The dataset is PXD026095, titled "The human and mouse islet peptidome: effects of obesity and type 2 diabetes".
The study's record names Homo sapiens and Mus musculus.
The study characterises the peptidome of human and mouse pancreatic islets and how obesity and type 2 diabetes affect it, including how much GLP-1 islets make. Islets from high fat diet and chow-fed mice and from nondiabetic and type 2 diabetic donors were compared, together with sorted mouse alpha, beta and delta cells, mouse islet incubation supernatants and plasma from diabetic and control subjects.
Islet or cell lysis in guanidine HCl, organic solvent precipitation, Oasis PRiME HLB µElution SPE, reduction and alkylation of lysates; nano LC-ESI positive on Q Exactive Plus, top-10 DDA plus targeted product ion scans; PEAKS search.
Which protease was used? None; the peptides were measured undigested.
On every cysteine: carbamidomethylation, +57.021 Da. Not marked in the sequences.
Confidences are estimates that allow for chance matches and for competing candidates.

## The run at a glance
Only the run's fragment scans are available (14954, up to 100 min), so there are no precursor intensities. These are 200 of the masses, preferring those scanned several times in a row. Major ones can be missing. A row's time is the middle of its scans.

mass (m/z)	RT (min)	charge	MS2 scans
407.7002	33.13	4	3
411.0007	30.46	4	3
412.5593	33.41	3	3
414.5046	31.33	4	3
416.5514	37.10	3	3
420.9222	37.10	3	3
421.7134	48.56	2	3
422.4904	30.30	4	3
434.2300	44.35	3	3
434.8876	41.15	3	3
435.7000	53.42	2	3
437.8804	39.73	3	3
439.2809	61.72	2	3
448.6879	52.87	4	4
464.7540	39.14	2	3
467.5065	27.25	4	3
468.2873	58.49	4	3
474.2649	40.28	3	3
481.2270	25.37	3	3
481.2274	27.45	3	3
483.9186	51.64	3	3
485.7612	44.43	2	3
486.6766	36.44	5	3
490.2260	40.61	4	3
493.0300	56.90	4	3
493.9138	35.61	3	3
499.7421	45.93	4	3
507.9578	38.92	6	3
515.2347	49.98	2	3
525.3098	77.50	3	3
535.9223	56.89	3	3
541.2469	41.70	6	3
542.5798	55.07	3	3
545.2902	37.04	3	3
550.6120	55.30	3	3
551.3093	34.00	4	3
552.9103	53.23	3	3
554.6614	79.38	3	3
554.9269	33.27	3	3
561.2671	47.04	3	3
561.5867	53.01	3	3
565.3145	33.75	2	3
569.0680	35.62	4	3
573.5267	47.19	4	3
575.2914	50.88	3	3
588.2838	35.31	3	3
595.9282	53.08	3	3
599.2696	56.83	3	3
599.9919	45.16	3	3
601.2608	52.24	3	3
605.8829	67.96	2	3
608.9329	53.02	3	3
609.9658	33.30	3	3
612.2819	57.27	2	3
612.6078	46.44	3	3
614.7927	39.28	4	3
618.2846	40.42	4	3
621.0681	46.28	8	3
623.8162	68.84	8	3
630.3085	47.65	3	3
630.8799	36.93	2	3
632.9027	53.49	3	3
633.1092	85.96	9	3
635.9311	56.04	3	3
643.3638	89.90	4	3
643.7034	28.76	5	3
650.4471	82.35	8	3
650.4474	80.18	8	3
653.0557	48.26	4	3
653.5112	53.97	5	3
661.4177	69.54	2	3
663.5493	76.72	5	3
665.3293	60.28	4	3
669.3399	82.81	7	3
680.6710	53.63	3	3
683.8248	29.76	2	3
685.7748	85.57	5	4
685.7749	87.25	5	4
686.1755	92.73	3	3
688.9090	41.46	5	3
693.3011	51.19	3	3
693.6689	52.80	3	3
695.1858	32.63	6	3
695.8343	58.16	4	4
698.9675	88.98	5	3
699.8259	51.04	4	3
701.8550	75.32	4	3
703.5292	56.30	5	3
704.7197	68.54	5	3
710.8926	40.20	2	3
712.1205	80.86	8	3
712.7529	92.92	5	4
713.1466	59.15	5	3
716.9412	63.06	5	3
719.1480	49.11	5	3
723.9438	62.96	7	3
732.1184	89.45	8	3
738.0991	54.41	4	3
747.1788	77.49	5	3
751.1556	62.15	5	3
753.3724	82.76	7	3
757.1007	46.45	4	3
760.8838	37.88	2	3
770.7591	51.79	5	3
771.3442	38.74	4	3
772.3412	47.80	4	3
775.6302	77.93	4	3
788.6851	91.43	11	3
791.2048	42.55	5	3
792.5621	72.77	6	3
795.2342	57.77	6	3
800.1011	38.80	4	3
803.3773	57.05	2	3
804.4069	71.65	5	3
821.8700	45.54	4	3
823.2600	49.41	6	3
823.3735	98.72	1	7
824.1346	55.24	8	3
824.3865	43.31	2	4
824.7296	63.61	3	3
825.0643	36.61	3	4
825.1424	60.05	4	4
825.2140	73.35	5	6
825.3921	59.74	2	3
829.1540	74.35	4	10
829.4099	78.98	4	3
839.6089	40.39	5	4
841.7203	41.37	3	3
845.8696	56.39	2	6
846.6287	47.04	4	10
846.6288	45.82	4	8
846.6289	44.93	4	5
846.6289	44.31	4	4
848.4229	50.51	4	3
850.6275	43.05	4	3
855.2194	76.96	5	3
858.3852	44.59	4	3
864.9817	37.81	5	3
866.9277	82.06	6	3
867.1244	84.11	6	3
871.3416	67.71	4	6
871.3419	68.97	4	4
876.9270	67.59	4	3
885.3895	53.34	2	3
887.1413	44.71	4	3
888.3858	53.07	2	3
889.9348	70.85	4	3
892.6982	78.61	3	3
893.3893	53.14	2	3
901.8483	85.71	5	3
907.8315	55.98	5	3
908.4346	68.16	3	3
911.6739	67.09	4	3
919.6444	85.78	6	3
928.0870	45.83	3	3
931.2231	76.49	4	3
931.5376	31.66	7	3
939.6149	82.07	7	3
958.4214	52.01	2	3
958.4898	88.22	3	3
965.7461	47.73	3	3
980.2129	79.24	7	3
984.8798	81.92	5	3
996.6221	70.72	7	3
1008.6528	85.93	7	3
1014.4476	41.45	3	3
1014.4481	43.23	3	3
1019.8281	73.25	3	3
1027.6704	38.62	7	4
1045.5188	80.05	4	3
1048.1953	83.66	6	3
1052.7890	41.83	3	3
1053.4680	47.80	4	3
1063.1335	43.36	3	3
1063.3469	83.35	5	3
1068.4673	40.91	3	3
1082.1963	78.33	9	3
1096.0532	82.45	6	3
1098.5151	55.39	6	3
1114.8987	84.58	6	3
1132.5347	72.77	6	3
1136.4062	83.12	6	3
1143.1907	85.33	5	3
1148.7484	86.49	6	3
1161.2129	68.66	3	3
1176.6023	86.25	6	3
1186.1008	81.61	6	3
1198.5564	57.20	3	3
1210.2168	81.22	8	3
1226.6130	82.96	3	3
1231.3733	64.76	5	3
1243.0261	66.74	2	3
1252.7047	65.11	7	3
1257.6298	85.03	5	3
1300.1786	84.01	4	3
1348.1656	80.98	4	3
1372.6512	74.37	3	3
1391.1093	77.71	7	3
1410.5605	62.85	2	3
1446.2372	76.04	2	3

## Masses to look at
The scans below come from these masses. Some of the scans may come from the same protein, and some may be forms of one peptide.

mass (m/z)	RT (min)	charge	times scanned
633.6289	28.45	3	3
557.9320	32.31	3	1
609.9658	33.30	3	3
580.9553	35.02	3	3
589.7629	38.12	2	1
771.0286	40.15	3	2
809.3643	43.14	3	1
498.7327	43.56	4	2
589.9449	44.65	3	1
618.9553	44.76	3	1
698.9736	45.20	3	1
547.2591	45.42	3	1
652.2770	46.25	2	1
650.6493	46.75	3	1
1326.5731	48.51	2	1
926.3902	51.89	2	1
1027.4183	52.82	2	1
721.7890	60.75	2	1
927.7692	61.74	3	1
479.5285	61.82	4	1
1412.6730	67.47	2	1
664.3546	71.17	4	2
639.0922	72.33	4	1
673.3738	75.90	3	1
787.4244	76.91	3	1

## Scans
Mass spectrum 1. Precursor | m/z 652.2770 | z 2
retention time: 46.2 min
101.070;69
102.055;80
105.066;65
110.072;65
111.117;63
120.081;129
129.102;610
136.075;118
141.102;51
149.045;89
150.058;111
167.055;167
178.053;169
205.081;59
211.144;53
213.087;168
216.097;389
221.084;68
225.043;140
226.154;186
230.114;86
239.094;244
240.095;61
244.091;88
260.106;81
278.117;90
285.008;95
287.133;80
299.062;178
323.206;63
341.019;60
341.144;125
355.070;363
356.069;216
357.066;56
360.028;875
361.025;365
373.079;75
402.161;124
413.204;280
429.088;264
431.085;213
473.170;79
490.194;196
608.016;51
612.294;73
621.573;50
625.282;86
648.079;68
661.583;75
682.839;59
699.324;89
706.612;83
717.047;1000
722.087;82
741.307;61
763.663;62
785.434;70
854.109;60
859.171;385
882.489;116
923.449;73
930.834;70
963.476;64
Peak annotations:
y1 +M: 150.058
y2 +Q: 278.117
y4 +PD: 490.194
b2 +SQ: 216.097
b3 +A: 287.133
b4 +D: 402.161
b6 +PL: 612.294
b7 +S: 699.324
y2-H2O: 260.106
y4-NH3: 473.170
imm. Q: 101.070
Best hit: SQADPLSDPDQM
Assignment confidence: 90%
Protein: Pro-glucagon (GCG, P01275, Homo sapiens)

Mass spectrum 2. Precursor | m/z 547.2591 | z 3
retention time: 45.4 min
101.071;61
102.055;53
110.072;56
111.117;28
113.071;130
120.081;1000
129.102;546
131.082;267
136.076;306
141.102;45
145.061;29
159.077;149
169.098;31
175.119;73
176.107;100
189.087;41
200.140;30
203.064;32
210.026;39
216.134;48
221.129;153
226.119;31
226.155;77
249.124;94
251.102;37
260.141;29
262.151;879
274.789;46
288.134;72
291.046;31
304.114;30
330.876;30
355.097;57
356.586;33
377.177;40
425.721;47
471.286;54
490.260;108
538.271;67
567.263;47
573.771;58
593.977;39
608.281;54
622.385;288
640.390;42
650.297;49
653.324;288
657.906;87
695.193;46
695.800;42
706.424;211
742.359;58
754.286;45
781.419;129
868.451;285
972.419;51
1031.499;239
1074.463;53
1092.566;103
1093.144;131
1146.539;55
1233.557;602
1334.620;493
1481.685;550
Peak annotations:
y1 +R: 175.119
y2 +S: 262.151
y3 +D: 377.177
y4 +L: 490.260
y5 +Y: 653.324
y6 +K: 781.419
y7 +S: 868.451
y9 +DY: 1146.539
y9^2: 573.771
y11 +TS: 1334.620
y12 +F: 1481.685
b2 +GT: 159.077
y7-H2O^2: 425.721
y10-H2O^2: 608.281
b3-H2O: 288.134
a2: 131.082
int(TS): 189.087
int(SD): 203.064
int(SK): 216.134
int(TF-CO): 221.129
int(TF): 249.124
int(YS): 251.102
int(TSD): 304.114
imm. F: 120.081
imm. Y: 136.076
Best hit: GTFTSDYSKYLDSR
Assignment confidence: 99%
Protein: Pro-glucagon (GCG, P01275, Homo sapiens)

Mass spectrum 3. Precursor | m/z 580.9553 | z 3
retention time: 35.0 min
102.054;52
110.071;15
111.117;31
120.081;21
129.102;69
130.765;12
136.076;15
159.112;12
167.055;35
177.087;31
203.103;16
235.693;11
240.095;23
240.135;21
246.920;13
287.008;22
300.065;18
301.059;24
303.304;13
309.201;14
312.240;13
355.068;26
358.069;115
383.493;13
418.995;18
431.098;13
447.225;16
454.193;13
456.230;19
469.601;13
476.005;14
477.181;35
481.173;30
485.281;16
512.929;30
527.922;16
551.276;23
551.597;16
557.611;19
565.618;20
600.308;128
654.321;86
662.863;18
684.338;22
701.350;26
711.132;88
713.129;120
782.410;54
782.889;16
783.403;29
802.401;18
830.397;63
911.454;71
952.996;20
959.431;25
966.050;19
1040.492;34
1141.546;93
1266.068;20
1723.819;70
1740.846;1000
Peak annotations:
y2 +SA: 177.087
y6: 654.321
y7 +K: 782.410
y8 +E: 911.454
y8^2: 456.230
y9 +E: 1040.492
y10 +T: 1141.546
b4: 485.281
b5 +D: 600.308
b6 +T: 701.350
b7 +E: 830.397
b8 +E: 959.431
b13^2: 782.889
y8-H2O^2: 447.225
b6-NH3: 684.338
a7: 802.401
prec: 1740.846
imm. E: 102.054
imm. F: 120.081
Best hit: RSLQDTEEKSRSFSA
Assignment confidence: 99%
Protein: Pro-glucagon (GCG, P01275, Homo sapiens)

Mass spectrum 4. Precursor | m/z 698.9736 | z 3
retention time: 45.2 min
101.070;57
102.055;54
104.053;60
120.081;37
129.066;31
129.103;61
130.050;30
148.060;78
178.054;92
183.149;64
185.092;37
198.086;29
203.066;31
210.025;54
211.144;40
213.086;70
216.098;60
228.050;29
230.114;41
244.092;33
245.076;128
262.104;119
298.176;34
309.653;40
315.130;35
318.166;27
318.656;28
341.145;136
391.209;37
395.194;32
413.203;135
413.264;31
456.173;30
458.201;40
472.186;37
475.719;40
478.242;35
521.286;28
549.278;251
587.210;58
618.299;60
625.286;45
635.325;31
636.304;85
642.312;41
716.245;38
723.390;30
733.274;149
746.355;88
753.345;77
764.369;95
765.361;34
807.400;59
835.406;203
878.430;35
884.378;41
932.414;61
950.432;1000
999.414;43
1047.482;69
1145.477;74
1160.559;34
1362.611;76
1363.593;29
Peak annotations:
y1 +E: 148.060
y2 +N: 262.104
y6: 733.274
y10: 1145.477
b3 +RSF: 391.209
b4 +S: 478.242
b5 +A: 549.278
b6 +S: 636.304
b6^2: 318.656
b7 +Q: 764.369
b8 +A: 835.406
b9 +D: 950.432
b9^2: 475.719
b10 +P: 1047.482
b11 +L: 1160.559
b13 +SD: 1362.611
y1-H2O: 130.050
y2-H2O: 244.092
y2-NH3: 245.076
y6-NH3: 716.245
b6-H2O: 618.299
b6-H2O^2: 309.653
b7-H2O: 746.355
b9-H2O: 932.414
a5: 521.286
int(PL-CO): 183.149
int(DP-CO): 185.092
int(SQ-H2O): 198.086
int(SD): 203.066
int(PL): 211.144
int(DP): 213.086
int(SQ): 216.098
int(PLS): 298.176
int(QAD): 315.130
int(PDQ): 341.145
int(DPLS): 413.203
int(DPDQ): 456.173
int(PDQM): 472.186
int(PLSDPD): 625.286
imm. Q: 101.070
imm. E: 102.055
imm. M: 104.053
imm. F: 120.081
Best hit: RSFSASQADPLSDPDQMNE
Assignment confidence: 99%
Protein: Pro-glucagon (GCG, P01275, Homo sapiens)

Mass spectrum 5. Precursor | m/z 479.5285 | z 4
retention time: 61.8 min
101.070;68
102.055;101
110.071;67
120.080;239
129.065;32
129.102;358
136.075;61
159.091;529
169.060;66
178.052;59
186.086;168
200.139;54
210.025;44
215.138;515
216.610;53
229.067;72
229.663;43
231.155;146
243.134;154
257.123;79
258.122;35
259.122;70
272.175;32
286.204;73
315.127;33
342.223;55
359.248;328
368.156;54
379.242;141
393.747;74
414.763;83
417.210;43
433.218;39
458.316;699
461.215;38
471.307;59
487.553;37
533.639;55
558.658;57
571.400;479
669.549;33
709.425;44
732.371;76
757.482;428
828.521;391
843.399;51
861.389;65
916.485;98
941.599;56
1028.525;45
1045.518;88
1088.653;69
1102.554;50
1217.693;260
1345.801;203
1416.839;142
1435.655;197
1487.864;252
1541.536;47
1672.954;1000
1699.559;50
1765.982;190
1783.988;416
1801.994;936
Peak annotations:
y2 +GR-(-0.98): 231.155
y3 +K: 359.248
y4 +V: 458.316
y4^2: 229.663
y5 +L: 571.400
y5^2: 286.204
y6 +W: 757.482
y6^2: 379.242
y7 +A: 828.521
y7^2: 414.763
y8 +I: 941.599
y8^2: 471.307
y11 +KEF: 1345.801
y12 +A: 1416.839
y13 +A: 1487.864
y15 +GQ: 1672.954
y16 +E: 1801.994
b2 +LE: 243.134
y3-NH3: 342.223
y16-H2O: 1783.988
a2: 215.138
int(GQ): 186.086
int(AK): 200.139
int(GQA): 257.123
int(AW): 258.122
int(EGQ): 315.127
imm. Q: 101.070
imm. E: 102.055
imm. F: 120.080
imm. W: 159.091
Best hit: LEGQAAKEFIAWLVKGR-(-0.98)
Assignment confidence: 99%
Protein: Pro-glucagon (GCG, P01275, Homo sapiens)

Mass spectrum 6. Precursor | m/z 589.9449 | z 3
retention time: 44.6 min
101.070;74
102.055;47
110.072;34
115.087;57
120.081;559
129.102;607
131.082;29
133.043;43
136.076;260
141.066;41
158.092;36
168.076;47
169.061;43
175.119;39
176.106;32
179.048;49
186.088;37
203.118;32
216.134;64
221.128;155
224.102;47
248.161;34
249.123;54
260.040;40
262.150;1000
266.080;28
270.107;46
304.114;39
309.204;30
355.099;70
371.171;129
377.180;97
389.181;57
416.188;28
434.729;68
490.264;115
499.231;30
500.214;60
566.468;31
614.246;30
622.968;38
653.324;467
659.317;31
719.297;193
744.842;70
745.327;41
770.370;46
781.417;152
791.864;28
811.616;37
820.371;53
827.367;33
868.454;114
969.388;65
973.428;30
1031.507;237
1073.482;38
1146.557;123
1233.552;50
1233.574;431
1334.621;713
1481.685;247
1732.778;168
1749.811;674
Compared with scan 2, this peptide measures about 128.06 Da heavier. The peaks in common include scan 2's y3, y4, y5, y6, y7, y9, y11 and y12.
Peak annotations:
y1 +R: 175.119
y2 +S: 262.150
y3 +D: 377.180
y4 +L: 490.264
y5 +Y: 653.324
y6 +K: 781.417
y7 +S: 868.454
y7^2: 434.729
y8 +Y: 1031.507
y9 +D: 1146.557
y10 +S: 1233.574
y11 +T: 1334.621
y12 +F: 1481.685
y13^2 +T: 791.864
y14^2 +G: 820.371
b2 +QG: 186.088
b2-H2O: 168.076
b2-NH3: 169.061
b3-NH3: 270.107
b4-H2O: 416.188
b7-H2O: 719.297
b9-H2O: 969.388
b13-H2O^2: 744.842
b13-NH3^2: 745.327
a1: 101.070
a2: 158.092
int(SK): 216.134
int(TF-CO): 221.128
int(TF): 249.123
int(TSD): 304.114
imm. F: 120.081
imm. Y: 136.076
Best hit: QGTFTSDYSKYLDSR
Assignment confidence: 99%
Protein: Pro-glucagon (GCG, P01275, Homo sapiens)

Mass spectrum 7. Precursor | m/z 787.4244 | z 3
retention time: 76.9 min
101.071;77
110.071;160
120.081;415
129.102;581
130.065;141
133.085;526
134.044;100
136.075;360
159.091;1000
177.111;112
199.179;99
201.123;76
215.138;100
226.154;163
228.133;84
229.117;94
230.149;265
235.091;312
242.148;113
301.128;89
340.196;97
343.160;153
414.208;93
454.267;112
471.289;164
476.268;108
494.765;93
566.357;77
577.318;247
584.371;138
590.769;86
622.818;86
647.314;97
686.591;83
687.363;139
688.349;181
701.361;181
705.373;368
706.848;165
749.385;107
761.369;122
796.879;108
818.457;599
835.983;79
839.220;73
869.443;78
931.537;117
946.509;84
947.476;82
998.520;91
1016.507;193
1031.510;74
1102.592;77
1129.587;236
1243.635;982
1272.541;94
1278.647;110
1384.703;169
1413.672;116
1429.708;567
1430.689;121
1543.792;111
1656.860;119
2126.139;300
Peak annotations:
y1 +D: 134.044
y2 +T: 235.091
y4 +KI: 476.268
y5 +T: 577.318
y6 +Q: 705.373
y7 +I: 818.457
y8 +L: 931.537
b2 +LD: 229.117
b3 +N: 343.160
b8: 869.443
b9 +F: 1016.507
b10 +I: 1129.587
b11 +N: 1243.635
b12 +W: 1429.708
b18: 2126.139
y6-H2O: 687.363
y6-NH3: 688.349
b12-NH3^2: 706.848
b17-NH3^2: 998.520
a2: 201.123
int(IT): 215.138
int(NL): 228.133
int(TK): 230.149
int(IQ): 242.148
int(NW): 301.128
int(INW): 414.208
int(IQTK): 471.289
imm. Q: 101.071
imm. F: 120.081
imm. W: 159.091
Best hit: LDNLAARDFINWLIQTKITD
Assignment confidence: 99%
Protein: Pro-glucagon (GCG, P01275, Homo sapiens)

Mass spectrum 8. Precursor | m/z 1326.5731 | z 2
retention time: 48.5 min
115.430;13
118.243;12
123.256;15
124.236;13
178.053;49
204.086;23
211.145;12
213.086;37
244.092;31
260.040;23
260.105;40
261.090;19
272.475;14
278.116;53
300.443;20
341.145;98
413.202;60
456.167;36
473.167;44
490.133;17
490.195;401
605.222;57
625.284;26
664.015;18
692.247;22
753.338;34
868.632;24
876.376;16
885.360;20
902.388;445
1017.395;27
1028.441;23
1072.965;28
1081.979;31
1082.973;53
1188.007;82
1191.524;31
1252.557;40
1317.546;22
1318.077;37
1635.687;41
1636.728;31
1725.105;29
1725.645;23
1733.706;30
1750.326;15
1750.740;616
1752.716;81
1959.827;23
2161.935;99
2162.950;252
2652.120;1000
Against scan 1, this peptide measures about 1348.59 Da heavier. Recurring here: that scan's y2 and y4. Shifted by that mass: that scan's b4 to 1750.740 (b16 here).
Peak annotations:
y2 +QM: 278.116
y4 +PD: 490.195
y5 +D: 605.222
y6 +S: 692.247
y8 +PL: 902.388
b10: 1191.524
b16: 1750.740
b20: 2162.950
b20^2: 1081.979
b22^2 +PD: 1188.007
y2-H2O: 260.105
y2-NH3: 261.090
y4-NH3: 473.167
y8-NH3: 885.360
b16-NH3: 1733.706
b20-H2O^2: 1072.965
prec-H2O^2: 1317.546
prec: 2652.120
int(PL): 211.145
int(DP): 213.086
int(DQ): 244.092
int(PDQ): 341.145
int(DPLS): 413.202
int(PLSDPD): 625.284
Best hit: (-17.03)-QDTEEKSRSFSASQADPLSDPDQM
Assignment confidence: 90%
Protein: Pro-glucagon (GCG, P01275, Homo sapiens)

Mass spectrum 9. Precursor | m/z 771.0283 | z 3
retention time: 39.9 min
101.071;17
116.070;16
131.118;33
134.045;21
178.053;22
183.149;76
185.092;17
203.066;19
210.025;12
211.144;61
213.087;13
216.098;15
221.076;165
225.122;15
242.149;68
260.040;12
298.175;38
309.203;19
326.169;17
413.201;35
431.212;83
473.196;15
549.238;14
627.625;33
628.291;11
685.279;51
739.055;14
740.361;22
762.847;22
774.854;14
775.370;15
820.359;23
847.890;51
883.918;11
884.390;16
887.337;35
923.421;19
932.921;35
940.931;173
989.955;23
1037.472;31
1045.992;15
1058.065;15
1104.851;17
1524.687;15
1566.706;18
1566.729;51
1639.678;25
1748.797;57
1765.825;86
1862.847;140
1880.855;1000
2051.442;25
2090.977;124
Peak annotations:
y1 +D: 134.045
y2 +S: 221.076
y4 +PL: 431.212
b2 +LQ: 242.149
b13^2: 740.361
b14 +S: 1566.729
b15^2 +Q: 847.890
b16 +A: 1765.825
b17 +D: 1880.855
b17^2: 940.931
b19 +PL: 2090.977
b19^2: 1045.992
y2-H2O: 203.066
y4-H2O: 413.201
b2-NH3: 225.122
b14-H2O^2: 774.854
b16-NH3: 1748.797
b17-H2O: 1862.847
b19-NH3^2: 1037.472
int(PL-CO): 183.149
int(DP-CO): 185.092
int(PL): 211.144
int(DP): 213.087
int(SQ): 216.098
int(PLS): 298.175
int(DPL): 326.169
imm. Q: 101.071
Best hit: LQDTEEKSRSFSASQADPLSD
Assignment confidence: 90%
Protein: Pro-glucagon (GCG, P01275, Homo sapiens)

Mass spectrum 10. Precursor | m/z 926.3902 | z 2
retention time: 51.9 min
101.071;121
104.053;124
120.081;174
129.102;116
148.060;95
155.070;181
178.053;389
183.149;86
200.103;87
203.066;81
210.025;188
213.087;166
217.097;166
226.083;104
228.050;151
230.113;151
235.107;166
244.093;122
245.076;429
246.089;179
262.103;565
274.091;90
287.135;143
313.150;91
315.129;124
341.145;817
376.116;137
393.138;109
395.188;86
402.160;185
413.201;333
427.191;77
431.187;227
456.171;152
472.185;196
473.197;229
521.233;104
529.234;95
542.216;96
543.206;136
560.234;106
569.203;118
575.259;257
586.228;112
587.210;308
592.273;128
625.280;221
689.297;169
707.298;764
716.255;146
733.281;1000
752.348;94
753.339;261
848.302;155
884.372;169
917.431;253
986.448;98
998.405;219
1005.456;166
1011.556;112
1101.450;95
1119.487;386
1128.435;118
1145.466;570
Compared with scan 4, the neutral mass is about 243.13 Da lighter. Shared peaks include scan 4's y1, y2, y6 and y10. Moved by the same mass: scan 4's b4 to 235.107 (b2 here), b7 to 521.233 (b5 here), b8 to 592.273 (b6 here), b9 to 707.298 (b7 here), b11 to 917.431 (b9 here).
Peak annotations:
y1 +E: 148.060
y2 +N: 262.103
y3 +M: 393.138
y6 +PDQ: 733.281
y7 +D: 848.302
y10 +PLS: 1145.466
b2 +FS: 235.107
b5 +ASQ: 521.233
b6 +A: 592.273
b7 +D: 707.298
b9 +PL: 917.431
b11 +SD: 1119.487
y2-H2O: 244.093
y2-NH3: 245.076
y3-NH3: 376.116
y6-NH3: 716.255
y10-NH3: 1128.435
b2-H2O: 217.097
b7-H2O: 689.297
b10-H2O: 986.448
int(QA): 200.103
int(SD): 203.066
int(DP): 213.087
int(MN): 246.089
int(ASQ): 287.135
int(QAD): 315.129
int(PDQ): 341.145
int(SQAD): 402.160
int(DPLS): 413.201
int(DPDQ): 456.171
int(PDQM): 472.185
int(PDQMN): 586.228
int(PLSDPD): 625.280
imm. Q: 101.071
imm. M: 104.053
imm. F: 120.081
Best hit: FSASQADPLSDPDQMNE
Assignment confidence: 99%
Protein: Pro-glucagon (GCG, P01275, Homo sapiens)

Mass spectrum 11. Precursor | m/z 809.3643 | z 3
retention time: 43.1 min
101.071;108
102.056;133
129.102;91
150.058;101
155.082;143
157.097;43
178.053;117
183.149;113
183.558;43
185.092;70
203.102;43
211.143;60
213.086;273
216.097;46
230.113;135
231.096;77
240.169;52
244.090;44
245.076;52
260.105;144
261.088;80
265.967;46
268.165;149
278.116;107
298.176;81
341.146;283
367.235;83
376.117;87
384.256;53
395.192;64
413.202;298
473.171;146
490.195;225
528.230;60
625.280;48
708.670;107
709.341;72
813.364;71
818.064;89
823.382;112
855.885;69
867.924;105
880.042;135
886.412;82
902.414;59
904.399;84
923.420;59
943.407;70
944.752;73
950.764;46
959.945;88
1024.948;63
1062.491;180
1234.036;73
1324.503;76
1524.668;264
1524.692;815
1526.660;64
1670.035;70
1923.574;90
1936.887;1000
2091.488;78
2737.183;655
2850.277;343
Relative to scan 1, the neutral mass is about 1122.53 Da heavier. The peaks in common include scan 1's y1, y2 and y4. Moved by the same mass: scan 1's b4 to 1524.692 (b14 here).
Peak annotations:
y1 +M: 150.058
y2 +Q: 278.116
y4 +PD: 490.195
b2 +TE: 231.096
b14: 1524.692
b16^2 +PL: 867.924
b18 +SD: 1936.887
y2-H2O: 260.105
y2-NH3: 261.088
y3-NH3: 376.117
y4-NH3: 473.171
b2-H2O: 213.086
b18-H2O^2: 959.945
a2: 203.102
int(PLS): 298.176
int(PDQ): 341.146
int(DPLS): 413.202
int(PLSDPD): 625.280
imm. Q: 101.071
imm. E: 102.056
Best hit: TEEKSRSFSASQADPLSDPDQM
Assignment confidence: 90%
Protein: Pro-glucagon (GCG, P01275, Homo sapiens)

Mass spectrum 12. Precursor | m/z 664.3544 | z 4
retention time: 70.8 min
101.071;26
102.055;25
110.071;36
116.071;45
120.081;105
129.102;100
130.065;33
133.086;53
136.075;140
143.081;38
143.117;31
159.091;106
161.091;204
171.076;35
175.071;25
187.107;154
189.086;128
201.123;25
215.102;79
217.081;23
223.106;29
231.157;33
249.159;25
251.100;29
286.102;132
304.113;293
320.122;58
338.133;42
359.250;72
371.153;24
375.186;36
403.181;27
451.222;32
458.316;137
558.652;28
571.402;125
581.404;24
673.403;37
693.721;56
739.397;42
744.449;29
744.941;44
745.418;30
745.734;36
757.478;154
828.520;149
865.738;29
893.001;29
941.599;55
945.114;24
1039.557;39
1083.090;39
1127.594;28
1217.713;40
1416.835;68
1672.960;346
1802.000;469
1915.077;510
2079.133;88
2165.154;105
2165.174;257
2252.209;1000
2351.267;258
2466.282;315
Relative to scan 5, the neutral mass is about 739.30 Da heavier. The peaks in common include scan 5's y4, y5, y6, y7, y8, y12, y15 and y16.
Peak annotations:
y2 +GR-(-0.98): 231.157
y3 +K: 359.250
y4 +V: 458.316
y5 +L: 571.402
y6 +W: 757.478
y7 +A: 828.520
y8 +I: 941.599
y10 +EF: 1217.713
y11^2 +K: 673.403
y12 +A: 1416.835
y13^2 +A: 744.449
y15 +GQ: 1672.960
y16 +E: 1802.000
y17 +L: 1915.077
y19 +SY: 2165.174
y19^2: 1083.090
y20 +S: 2252.209
y21 +V: 2351.267
y22 +D: 2466.282
b2 +TS: 189.086
b3 +D: 304.113
b4 +V: 403.181
y16-NH3^2: 893.001
b2-H2O: 171.076
b3-H2O: 286.102
a2: 161.091
a4: 375.186
int(AA): 143.081
int(SS): 175.071
int(VS): 187.107
int(DV): 215.102
int(SY-CO): 223.106
int(SY): 251.100
int(SSY-H2O): 320.122
int(SSY): 338.133
imm. Q: 101.071
imm. E: 102.055
imm. F: 120.081
imm. Y: 136.075
imm. W: 159.091
Best hit: TSDVSSYLEGQAAKEFIAWLVKGR-(-0.98)
Assignment confidence: 99%
Protein: Pro-glucagon (GCG, P01275, Homo sapiens)

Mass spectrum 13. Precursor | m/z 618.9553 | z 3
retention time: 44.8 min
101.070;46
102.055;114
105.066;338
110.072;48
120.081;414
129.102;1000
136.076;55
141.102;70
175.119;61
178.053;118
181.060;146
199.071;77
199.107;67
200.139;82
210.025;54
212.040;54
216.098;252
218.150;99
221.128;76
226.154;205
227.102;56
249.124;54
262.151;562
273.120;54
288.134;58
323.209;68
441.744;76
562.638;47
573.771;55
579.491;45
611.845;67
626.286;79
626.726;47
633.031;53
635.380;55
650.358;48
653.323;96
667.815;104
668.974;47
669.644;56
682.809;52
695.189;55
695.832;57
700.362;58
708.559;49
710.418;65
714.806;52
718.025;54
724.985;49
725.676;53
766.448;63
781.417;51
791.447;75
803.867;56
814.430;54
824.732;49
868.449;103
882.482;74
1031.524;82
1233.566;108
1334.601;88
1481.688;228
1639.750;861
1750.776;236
Compared with scan 6, this peptide measures about 87.03 Da heavier. Recurring here: that scan's y2, y5, y6, y7, y8, y10, y11 and y12. Shifted by that mass: scan 6's b2 to 273.120 (b3 here).
Peak annotations:
y1 +R: 175.119
y2 +S: 262.151
y5 +YLD: 653.323
y6 +K: 781.417
y7 +S: 868.449
y8 +Y: 1031.524
y9^2 +D: 573.771
y10 +S: 1233.566
y11 +T: 1334.601
y11^2: 667.815
y12 +F: 1481.688
y14 +GT: 1639.750
b2 +SQ: 216.098
b3 +G: 273.120
y15-NH3: 1750.776
b2-NH3: 199.071
int(TF-CO): 221.128
int(TF): 249.124
imm. Q: 101.070
imm. F: 120.081
imm. Y: 136.076
Best hit: SQGTFTSDYSKYLDSR
Assignment confidence: 99%
Protein: Pro-glucagon (GCG, P01275, Homo sapiens)

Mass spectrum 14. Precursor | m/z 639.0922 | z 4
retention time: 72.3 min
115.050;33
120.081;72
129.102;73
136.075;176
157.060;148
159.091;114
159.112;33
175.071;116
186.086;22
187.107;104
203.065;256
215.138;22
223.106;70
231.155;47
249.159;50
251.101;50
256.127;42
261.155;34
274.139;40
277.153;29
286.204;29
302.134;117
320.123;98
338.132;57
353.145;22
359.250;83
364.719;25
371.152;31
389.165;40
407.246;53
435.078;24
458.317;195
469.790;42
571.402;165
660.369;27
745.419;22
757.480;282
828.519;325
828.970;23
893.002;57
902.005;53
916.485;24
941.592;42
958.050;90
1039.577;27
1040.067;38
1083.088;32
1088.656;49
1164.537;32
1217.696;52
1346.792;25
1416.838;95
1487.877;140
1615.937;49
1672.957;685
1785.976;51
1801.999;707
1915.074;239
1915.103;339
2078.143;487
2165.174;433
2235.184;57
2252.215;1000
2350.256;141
Compared with scan 12, this peptide measures about 101.05 Da lighter. Shared peaks include scan 12's y7, y8, y12, y15, y16, y19, y19^2 and y20. Shifted by that mass: that scan's b3 to 203.065 (b2 here), b4 to 302.134 (b3 here).
Peak annotations:
y2 +GR-(-0.98): 231.155
y3 +K: 359.250
y4 +V: 458.317
y5 +L: 571.402
y5^2: 286.204
y6 +W: 757.480
y7 +A: 828.519
y8 +I: 941.592
y12: 1416.838
y13 +A: 1487.877
y14 +Q: 1615.937
y15 +G: 1672.957
y16 +E: 1801.999
y17^2 +L: 958.050
y18 +Y: 2078.143
y18^2: 1039.577
y19 +S: 2165.174
y19^2: 1083.088
y20 +S: 2252.215
b2 +SD: 203.065
b3 +V: 302.134
b4 +S: 389.165
y20-NH3: 2235.184
b4-H2O: 371.152
a2: 175.071
a3: 274.139
int(VS-CO): 159.112
int(GQ): 186.086
int(VS): 187.107
int(SY-CO): 223.106
int(YL-CO): 249.159
int(SY): 251.101
int(YL): 277.153
int(SSY-H2O): 320.123
int(SSY): 338.132
imm. F: 120.081
imm. Y: 136.075
imm. W: 159.091
Best hit: SDVSSYLEGQAAKEFIAWLVKGR-(-0.98)
Assignment confidence: 99%
Protein: Pro-glucagon (GCG, P01275, Homo sapiens)

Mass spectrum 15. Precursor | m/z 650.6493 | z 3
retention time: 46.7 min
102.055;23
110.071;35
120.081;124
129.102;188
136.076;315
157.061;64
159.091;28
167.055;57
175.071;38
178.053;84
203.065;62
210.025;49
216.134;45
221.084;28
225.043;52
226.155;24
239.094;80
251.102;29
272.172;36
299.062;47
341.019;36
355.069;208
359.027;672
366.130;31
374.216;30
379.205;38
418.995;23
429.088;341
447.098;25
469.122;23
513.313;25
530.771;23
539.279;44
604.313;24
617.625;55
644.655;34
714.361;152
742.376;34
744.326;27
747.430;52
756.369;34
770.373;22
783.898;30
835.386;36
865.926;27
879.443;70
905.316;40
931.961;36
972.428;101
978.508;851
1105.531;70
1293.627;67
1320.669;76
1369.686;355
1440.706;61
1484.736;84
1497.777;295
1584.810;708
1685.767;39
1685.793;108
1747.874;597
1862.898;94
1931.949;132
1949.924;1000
Peak annotations:
y8: 978.508
y11 +YLD: 1369.686
y12 +K: 1497.777
y13 +S: 1584.810
y14 +Y: 1747.874
y15 +D: 1862.898
y15^2: 931.961
b2 +SD: 203.065
b3 +Y: 366.130
b6 +SKY: 744.326
b8 +LD: 972.428
b14: 1685.793
y13-H2O^2: 783.898
y14-NH3^2: 865.926
a2: 175.071
prec: 1949.924
int(SK): 216.134
int(YS): 251.102
imm. F: 120.081
imm. Y: 136.076
Best hit: SDYSKYLDSRRAQDFV
Assignment confidence: 99%
Protein: Pro-glucagon (GCG, P01275, Homo sapiens)

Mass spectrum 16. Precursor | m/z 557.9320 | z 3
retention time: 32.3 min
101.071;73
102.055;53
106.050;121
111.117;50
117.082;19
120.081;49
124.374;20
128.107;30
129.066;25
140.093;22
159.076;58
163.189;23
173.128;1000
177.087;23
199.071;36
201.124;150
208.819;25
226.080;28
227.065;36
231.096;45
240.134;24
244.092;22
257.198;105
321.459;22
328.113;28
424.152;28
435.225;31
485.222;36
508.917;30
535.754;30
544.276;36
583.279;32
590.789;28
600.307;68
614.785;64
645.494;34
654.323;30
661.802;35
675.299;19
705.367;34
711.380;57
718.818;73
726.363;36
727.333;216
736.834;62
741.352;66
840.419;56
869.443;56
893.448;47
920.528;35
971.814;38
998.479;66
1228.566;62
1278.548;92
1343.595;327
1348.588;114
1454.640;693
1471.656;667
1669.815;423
Peak annotations:
y1 +S: 106.050
y2 +A: 177.087
y6: 654.323
y7 +S: 741.352
y8 +K: 869.443
y8^2: 435.225
y9 +E: 998.479
y11 +TE: 1228.566
y11^2: 614.785
y12 +D: 1343.595
y13 +Q: 1471.656
b2 +SL: 201.124
y2-H2O: 159.076
y13-NH3: 1454.640
y13-H2O^2: 727.333
a2: 173.128
int(TE): 231.096
int(QD): 244.092
imm. Q: 101.071
imm. E: 102.055
imm. F: 120.081
Best hit: SLQDTEEKSRSFSAS
Assignment confidence: 99%
Protein: Pro-glucagon (GCG, P01275, Homo sapiens)

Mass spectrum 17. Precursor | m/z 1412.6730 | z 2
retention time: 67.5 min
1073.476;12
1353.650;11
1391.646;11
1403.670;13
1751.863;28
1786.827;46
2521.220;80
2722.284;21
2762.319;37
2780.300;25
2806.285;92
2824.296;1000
Peak annotations:
y14: 1751.863
y20: 2521.220
b9: 1073.476
b15: 1786.827
y22-NH3^2: 1353.650
prec-H2O^2: 1403.670
Best hit: TSDYSKYLDSRRAQDFVQWLMNT
Assignment confidence: 60%
Protein: Pro-glucagon (GCG, P01275, Homo sapiens), if the peptide is right

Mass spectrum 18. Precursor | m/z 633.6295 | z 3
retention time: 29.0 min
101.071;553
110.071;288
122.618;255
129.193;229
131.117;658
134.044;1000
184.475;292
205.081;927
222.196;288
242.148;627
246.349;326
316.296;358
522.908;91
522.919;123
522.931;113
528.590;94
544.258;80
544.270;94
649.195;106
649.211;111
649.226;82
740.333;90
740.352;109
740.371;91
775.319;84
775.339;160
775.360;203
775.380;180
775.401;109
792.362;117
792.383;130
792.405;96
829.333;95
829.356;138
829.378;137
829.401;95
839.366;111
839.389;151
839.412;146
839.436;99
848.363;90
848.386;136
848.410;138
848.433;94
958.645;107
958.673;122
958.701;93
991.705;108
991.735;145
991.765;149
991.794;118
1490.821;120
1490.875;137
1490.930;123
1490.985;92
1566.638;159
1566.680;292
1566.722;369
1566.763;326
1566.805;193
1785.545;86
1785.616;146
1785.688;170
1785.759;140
Compared with scan 9, the neutral mass is about 412.20 Da lighter. Shared peaks include scan 9's b2, b13^2, b14 and y1.
Peak annotations:
y1 +D: 134.044
y2 +A: 205.081
y15^2: 829.378
y16 +Q: 1785.759
b2 +LQ: 242.148
b9^2: 544.270
b13^2: 740.352
b14 +S: 1566.722
b14-NH3^2: 775.360
b15-NH3^2: 839.389
imm. Q: 101.071
Best hit: LQDTEEKSRSFSASQAD
Assignment confidence: 90%
Protein: Pro-glucagon (GCG, P01275, Homo sapiens)

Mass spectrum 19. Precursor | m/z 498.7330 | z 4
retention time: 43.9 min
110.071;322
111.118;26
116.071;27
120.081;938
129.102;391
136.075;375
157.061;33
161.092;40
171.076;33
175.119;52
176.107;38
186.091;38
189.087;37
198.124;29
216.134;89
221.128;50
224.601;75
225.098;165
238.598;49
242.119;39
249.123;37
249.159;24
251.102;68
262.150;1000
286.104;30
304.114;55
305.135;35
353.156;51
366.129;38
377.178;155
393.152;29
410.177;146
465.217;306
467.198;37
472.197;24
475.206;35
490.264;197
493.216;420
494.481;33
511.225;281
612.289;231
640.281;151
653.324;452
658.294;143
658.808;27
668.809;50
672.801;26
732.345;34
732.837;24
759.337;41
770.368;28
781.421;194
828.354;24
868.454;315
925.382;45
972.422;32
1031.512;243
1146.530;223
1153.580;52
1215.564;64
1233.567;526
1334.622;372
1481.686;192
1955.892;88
Against scan 13, the neutral mass is about 137.06 Da heavier. Recurring here: scan 13's y2, y5, y6, y7, y8, y10, y11 and y12. Shifted by that mass: that scan's b2 to 353.156 (b3 here), b3 to 410.177 (b4 here).
Peak annotations:
y1 +R: 175.119
y2 +S: 262.150
y3 +D: 377.178
y4 +L: 490.264
y5 +Y: 653.324
y6 +K: 781.421
y7 +S: 868.454
y8 +Y: 1031.512
y9 +D: 1146.530
y10 +S: 1233.567
y11 +T: 1334.622
y12 +F: 1481.686
b2 +HS: 225.098
b3 +Q: 353.156
b4 +G: 410.177
b5 +T: 511.225
b6 +F: 658.294
b7 +T: 759.337
y10-H2O: 1215.564
y11-H2O^2: 658.808
y12-H2O^2: 732.345
y12-NH3^2: 732.837
b4-NH3: 393.152
b5-H2O: 493.216
b6-H2O: 640.281
b8-H2O: 828.354
b9-H2O^2: 472.197
int(TS-CO): 161.092
int(TS-H2O): 171.076
int(TS): 189.087
int(SK-H2O): 198.124
int(SK): 216.134
int(TF-CO): 221.128
int(TF): 249.123
int(YS): 251.102
int(TSD-H2O): 286.104
int(TSD): 304.114
int(SDY): 366.129
imm. H: 110.071
imm. F: 120.081
imm. Y: 136.075
Best hit: HSQGTFTSDYSKYLDSR
Assignment confidence: 99%
Protein: Pro-glucagon (GCG, P01275, Homo sapiens)

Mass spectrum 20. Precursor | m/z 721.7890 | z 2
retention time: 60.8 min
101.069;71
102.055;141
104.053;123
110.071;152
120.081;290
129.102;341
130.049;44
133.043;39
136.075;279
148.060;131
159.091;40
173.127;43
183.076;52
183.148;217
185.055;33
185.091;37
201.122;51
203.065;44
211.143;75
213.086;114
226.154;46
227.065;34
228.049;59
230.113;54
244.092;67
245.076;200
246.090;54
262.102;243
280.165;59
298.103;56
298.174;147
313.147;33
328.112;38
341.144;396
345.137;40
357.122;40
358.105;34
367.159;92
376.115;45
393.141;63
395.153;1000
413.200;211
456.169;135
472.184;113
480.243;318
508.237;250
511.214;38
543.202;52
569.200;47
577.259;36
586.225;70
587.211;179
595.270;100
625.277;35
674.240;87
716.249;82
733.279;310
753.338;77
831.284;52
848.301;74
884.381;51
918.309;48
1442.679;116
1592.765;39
Against scan 10, the neutral mass is about 409.20 Da lighter. The peaks in common include that scan's y1, y2, y3, y6 and y7. Shifted by that mass: that scan's b6 to 183.076 (b2 here), b7 to 298.103 (b3 here), b9 to 508.237 (b5 here).
Peak annotations:
y1 +E: 148.060
y2 +N: 262.102
y3 +M: 393.141
y6 +PDQ: 733.279
y7 +D: 848.301
b2 +(-17.03)-QA: 183.076
b3 +D: 298.103
b4 +P: 395.153
b5 +L: 508.237
b6 +S: 595.270
y1-H2O: 130.049
y2-H2O: 244.092
y2-NH3: 245.076
y3-NH3: 376.115
y6-NH3: 716.249
y7-NH3: 831.284
y8-NH3: 918.309
b6-H2O: 577.259
a4: 367.159
a5: 480.243
int(PLS-H2O): 280.165
int(PLS): 298.174
int(DPD): 328.112
int(PDQ): 341.144
int(DPLS): 413.200
int(DPDQ): 456.169
int(PDQM): 472.184
int(PDQMN): 586.225
int(PLSDPD): 625.277
imm. Q: 101.069
imm. E: 102.055
imm. M: 104.053
Best hit: (-17.03)-QADPLSDPDQMNE
Assignment confidence: 99%
Protein: Pro-glucagon (GCG, P01275, Homo sapiens)

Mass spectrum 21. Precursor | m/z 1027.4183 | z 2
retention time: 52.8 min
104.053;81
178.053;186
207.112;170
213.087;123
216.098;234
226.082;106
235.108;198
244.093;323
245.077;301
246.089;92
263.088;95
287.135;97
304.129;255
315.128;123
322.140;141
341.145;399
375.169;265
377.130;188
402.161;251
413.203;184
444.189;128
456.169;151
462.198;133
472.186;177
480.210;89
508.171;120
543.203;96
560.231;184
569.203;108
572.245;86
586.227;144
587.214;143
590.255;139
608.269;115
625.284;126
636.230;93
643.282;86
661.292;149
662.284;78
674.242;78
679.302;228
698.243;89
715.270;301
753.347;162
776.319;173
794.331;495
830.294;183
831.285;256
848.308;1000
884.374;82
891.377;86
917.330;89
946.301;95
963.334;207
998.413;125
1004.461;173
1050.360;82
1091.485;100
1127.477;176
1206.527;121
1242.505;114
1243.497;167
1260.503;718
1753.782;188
Peak annotations:
y2 +ED: 263.088
y3 +N: 377.130
y4 +M: 508.171
y5 +Q: 636.230
y7 +PD: 848.308
y8 +D: 963.334
y9 +S: 1050.360
y11 +PL: 1260.503
b2 +SF: 235.108
b3 +S: 322.140
b5 +AS: 480.210
b6 +Q: 608.269
b7 +A: 679.302
b8 +D: 794.331
b9 +P: 891.377
b10 +L: 1004.461
b12 +SD: 1206.527
y2-H2O: 245.077
y7-H2O: 830.294
y7-NH3: 831.285
y8-NH3: 946.301
y11-H2O: 1242.505
b3-H2O: 304.129
b4-H2O: 375.169
b5-H2O: 462.198
b6-H2O: 590.255
b7-H2O: 661.292
b7-NH3: 662.284
b8-H2O: 776.319
a2: 207.112
int(DP): 213.087
int(SQ): 216.098
int(DQ): 244.093
int(MN): 246.089
int(ASQ): 287.135
int(QAD): 315.128
int(PDQ): 341.145
int(SQAD): 402.161
int(DPLS): 413.203
int(DPDQ): 456.169
int(PDQM): 472.186
int(PDQMN): 586.227
int(PLSDPD): 625.284
int(PDQMNE): 715.270
imm. M: 104.053
y11-H2O 13C: 1243.497
Best hit: SFSASQADPLSDPDQMNED
Assignment confidence: 99%
Protein: Pro-glucagon (GCG, P01275, Homo sapiens)

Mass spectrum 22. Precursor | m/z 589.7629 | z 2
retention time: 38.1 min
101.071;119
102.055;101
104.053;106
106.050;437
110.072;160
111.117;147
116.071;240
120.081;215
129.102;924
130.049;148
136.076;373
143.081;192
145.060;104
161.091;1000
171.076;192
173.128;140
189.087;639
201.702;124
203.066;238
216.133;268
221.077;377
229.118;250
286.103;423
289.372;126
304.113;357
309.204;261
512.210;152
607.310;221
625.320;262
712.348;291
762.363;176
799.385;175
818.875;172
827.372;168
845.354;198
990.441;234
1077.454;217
Peak annotations:
y1 +S: 106.050
y2 +D: 221.077
y5 +KYL: 625.320
y6 +S: 712.348
y8 +DY: 990.441
y9 +S: 1077.454
b2 +TS: 189.087
b3 +D: 304.113
b7: 845.354
y2-H2O: 203.066
y5-H2O: 607.310
b2-H2O: 171.076
b3-H2O: 286.103
a2: 161.091
int(SK): 216.133
int(LD): 229.118
imm. Y: 136.076
Best hit: TSDYSKYLDS
Assignment confidence: 99%
Protein: Pro-glucagon (GCG, P01275, Homo sapiens)

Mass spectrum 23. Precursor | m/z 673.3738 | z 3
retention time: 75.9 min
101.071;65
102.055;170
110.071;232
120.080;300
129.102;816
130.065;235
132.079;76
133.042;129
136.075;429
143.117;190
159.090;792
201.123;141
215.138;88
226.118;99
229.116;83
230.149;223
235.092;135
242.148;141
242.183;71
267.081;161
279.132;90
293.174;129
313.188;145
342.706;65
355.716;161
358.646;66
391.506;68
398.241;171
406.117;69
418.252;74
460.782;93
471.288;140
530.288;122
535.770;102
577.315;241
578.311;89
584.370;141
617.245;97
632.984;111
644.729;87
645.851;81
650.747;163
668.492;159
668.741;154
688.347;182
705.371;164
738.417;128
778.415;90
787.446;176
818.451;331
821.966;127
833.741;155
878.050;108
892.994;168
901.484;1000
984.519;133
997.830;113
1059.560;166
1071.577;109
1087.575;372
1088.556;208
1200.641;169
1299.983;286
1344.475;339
Against scan 7, this peptide measures about 342.15 Da lighter. The peaks in common include scan 7's y2, y5, y6 and y7. Shifted by that mass: scan 7's b10 to 787.446 (b7 here), b11 to 901.484 (b8 here), b12 to 1087.575 (b9 here).
Peak annotations:
y2 +TD: 235.092
y5 +TKI: 577.315
y6 +Q: 705.371
y7 +I: 818.451
b7: 787.446
b8 +N: 901.484
b9 +W: 1087.575
b10 +L: 1200.641
y6-NH3: 688.347
b9-NH3^2: 535.770
a9: 1059.560
int(IQTK): 471.288
imm. Q: 101.071
imm. F: 120.080
imm. W: 159.090
Best hit: LAARDFINWLIQTKITD
Assignment confidence: 90%
Protein: Pro-glucagon (GCG, P01275, Homo sapiens)

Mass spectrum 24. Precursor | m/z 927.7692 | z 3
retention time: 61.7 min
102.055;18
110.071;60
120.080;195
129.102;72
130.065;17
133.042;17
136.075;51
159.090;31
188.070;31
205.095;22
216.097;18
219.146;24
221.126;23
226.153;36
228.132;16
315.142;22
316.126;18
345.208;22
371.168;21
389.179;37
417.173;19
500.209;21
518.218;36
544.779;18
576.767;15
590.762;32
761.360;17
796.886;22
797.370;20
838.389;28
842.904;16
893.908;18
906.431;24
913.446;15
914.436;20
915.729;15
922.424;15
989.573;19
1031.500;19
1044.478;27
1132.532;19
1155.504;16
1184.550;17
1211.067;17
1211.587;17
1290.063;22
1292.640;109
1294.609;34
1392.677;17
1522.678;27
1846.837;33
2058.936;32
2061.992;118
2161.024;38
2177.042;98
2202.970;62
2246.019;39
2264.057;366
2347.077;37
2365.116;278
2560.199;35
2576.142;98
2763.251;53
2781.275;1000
Peak annotations:
y1 +W: 205.095
y10: 1292.640
y16: 2061.992
y16^2: 1031.500
y17 +D: 2177.042
y18 +S: 2264.057
y18^2: 1132.532
y19 +T: 2365.116
b4: 417.173
b5 +T: 518.218
b18^2: 1044.478
b19 +D: 2202.970
y2-H2O: 315.142
y2-NH3: 316.126
y18-H2O: 2246.019
y19-H2O: 2347.077
b5-H2O: 500.209
a4: 389.179
prec: 2781.275
int(VQ): 228.132
imm. F: 120.080
imm. Y: 136.075
imm. W: 159.090
Best hit: (-17.03)-QGTFTSDYSKYLDSRRAQDFVQW
Assignment confidence: 90%
Protein: Pro-glucagon (GCG, P01275, Homo sapiens)

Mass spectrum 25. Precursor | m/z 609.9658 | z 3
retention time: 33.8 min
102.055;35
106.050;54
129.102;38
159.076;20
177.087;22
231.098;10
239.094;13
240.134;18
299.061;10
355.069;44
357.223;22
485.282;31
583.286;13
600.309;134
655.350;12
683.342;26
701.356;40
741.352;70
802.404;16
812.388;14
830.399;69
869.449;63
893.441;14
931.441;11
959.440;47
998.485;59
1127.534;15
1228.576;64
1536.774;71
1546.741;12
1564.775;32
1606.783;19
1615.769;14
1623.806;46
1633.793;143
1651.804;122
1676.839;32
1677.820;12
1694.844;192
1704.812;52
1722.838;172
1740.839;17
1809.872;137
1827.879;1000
Compared with scan 3, the neutral mass is about 87.03 Da heavier. Recurring here: scan 3's b4, b5, b6, b7 and b8. Moved by the same mass: that scan's y6 to 741.352 (y7 here), y7 to 869.449 (y8 here), y8 to 998.485 (y9 here), y9 to 1127.534 (y10 here), y10 to 1228.576 (y11 here).
Peak annotations:
y1 +S: 106.050
y2 +A: 177.087
y7: 741.352
y8 +K: 869.449
y9 +E: 998.485
y10 +E: 1127.534
y11 +T: 1228.576
b3 +RSL: 357.223
b4 +Q: 485.282
b5 +D: 600.309
b6 +T: 701.356
b7 +E: 830.399
b8 +E: 959.440
b13: 1564.775
b14 +S: 1651.804
b15 +A: 1722.838
y2-H2O: 159.076
b5-NH3: 583.286
b6-H2O: 683.342
b7-H2O: 812.388
b13-H2O: 1546.741
b14-H2O: 1633.793
b15-H2O: 1704.812
a7: 802.404
a8: 931.441
a13: 1536.774
a14: 1623.806
a15: 1694.844
prec: 1827.879
int(TE): 231.098
imm. E: 102.055
Best hit: RSLQDTEEKSRSFSAS
Assignment confidence: 99%
Protein: Pro-glucagon (GCG, P01275, Homo sapiens)

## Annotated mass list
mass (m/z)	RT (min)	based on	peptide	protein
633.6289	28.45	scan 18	LQDTEEKSRSFSASQAD	GCG
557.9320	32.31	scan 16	SLQDTEEKSRSFSAS	GCG
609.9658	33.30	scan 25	RSLQDTEEKSRSFSAS	GCG
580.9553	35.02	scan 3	RSLQDTEEKSRSFSA	GCG
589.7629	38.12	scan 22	TSDYSKYLDS	GCG
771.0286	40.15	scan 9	LQDTEEKSRSFSASQADPLSD	GCG
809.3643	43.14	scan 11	TEEKSRSFSASQADPLSDPDQM	GCG
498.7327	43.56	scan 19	HSQGTFTSDYSKYLDSR	GCG
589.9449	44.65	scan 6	QGTFTSDYSKYLDSR	GCG
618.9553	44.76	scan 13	SQGTFTSDYSKYLDSR	GCG
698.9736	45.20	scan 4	RSFSASQADPLSDPDQMNE	GCG
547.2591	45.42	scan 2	GTFTSDYSKYLDSR	GCG
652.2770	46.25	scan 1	SQADPLSDPDQM	GCG
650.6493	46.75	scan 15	SDYSKYLDSRRAQDFV	GCG
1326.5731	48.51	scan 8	(-17.03)-QDTEEKSRSFSASQADPLSDPDQM	GCG
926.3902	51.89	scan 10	FSASQADPLSDPDQMNE	GCG
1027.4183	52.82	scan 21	SFSASQADPLSDPDQMNED	GCG
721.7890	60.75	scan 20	(-17.03)-QADPLSDPDQMNE	GCG
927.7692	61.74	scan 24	(-17.03)-QGTFTSDYSKYLDSRRAQDFVQW	GCG
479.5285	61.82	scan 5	LEGQAAKEFIAWLVKGR-(-0.98)	GCG
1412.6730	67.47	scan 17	TSDYSKYLDSRRAQDFVQWLMNT (uncertain)	GCG, if the peptide is right
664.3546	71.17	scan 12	TSDVSSYLEGQAAKEFIAWLVKGR-(-0.98)	GCG
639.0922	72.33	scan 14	SDVSSYLEGQAAKEFIAWLVKGR-(-0.98)	GCG
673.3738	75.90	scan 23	LAARDFINWLIQTKITD	GCG
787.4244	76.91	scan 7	LDNLAARDFINWLIQTKITD	GCG

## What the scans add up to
- Scans 1, 2, 3, 4, 5, 6, 7, 8, 9, 10, 11, 12, 13, 14, 15, 16, 18, 19, 20, 21, 22, 23, 24 and 25: 24 peptides of Pro-glucagon (GCG, P01275, Homo sapiens). These scans cover residues 21-50, 53-77, 104-127 and 159-178 of its 180 residues. Scan 17 may belong here too.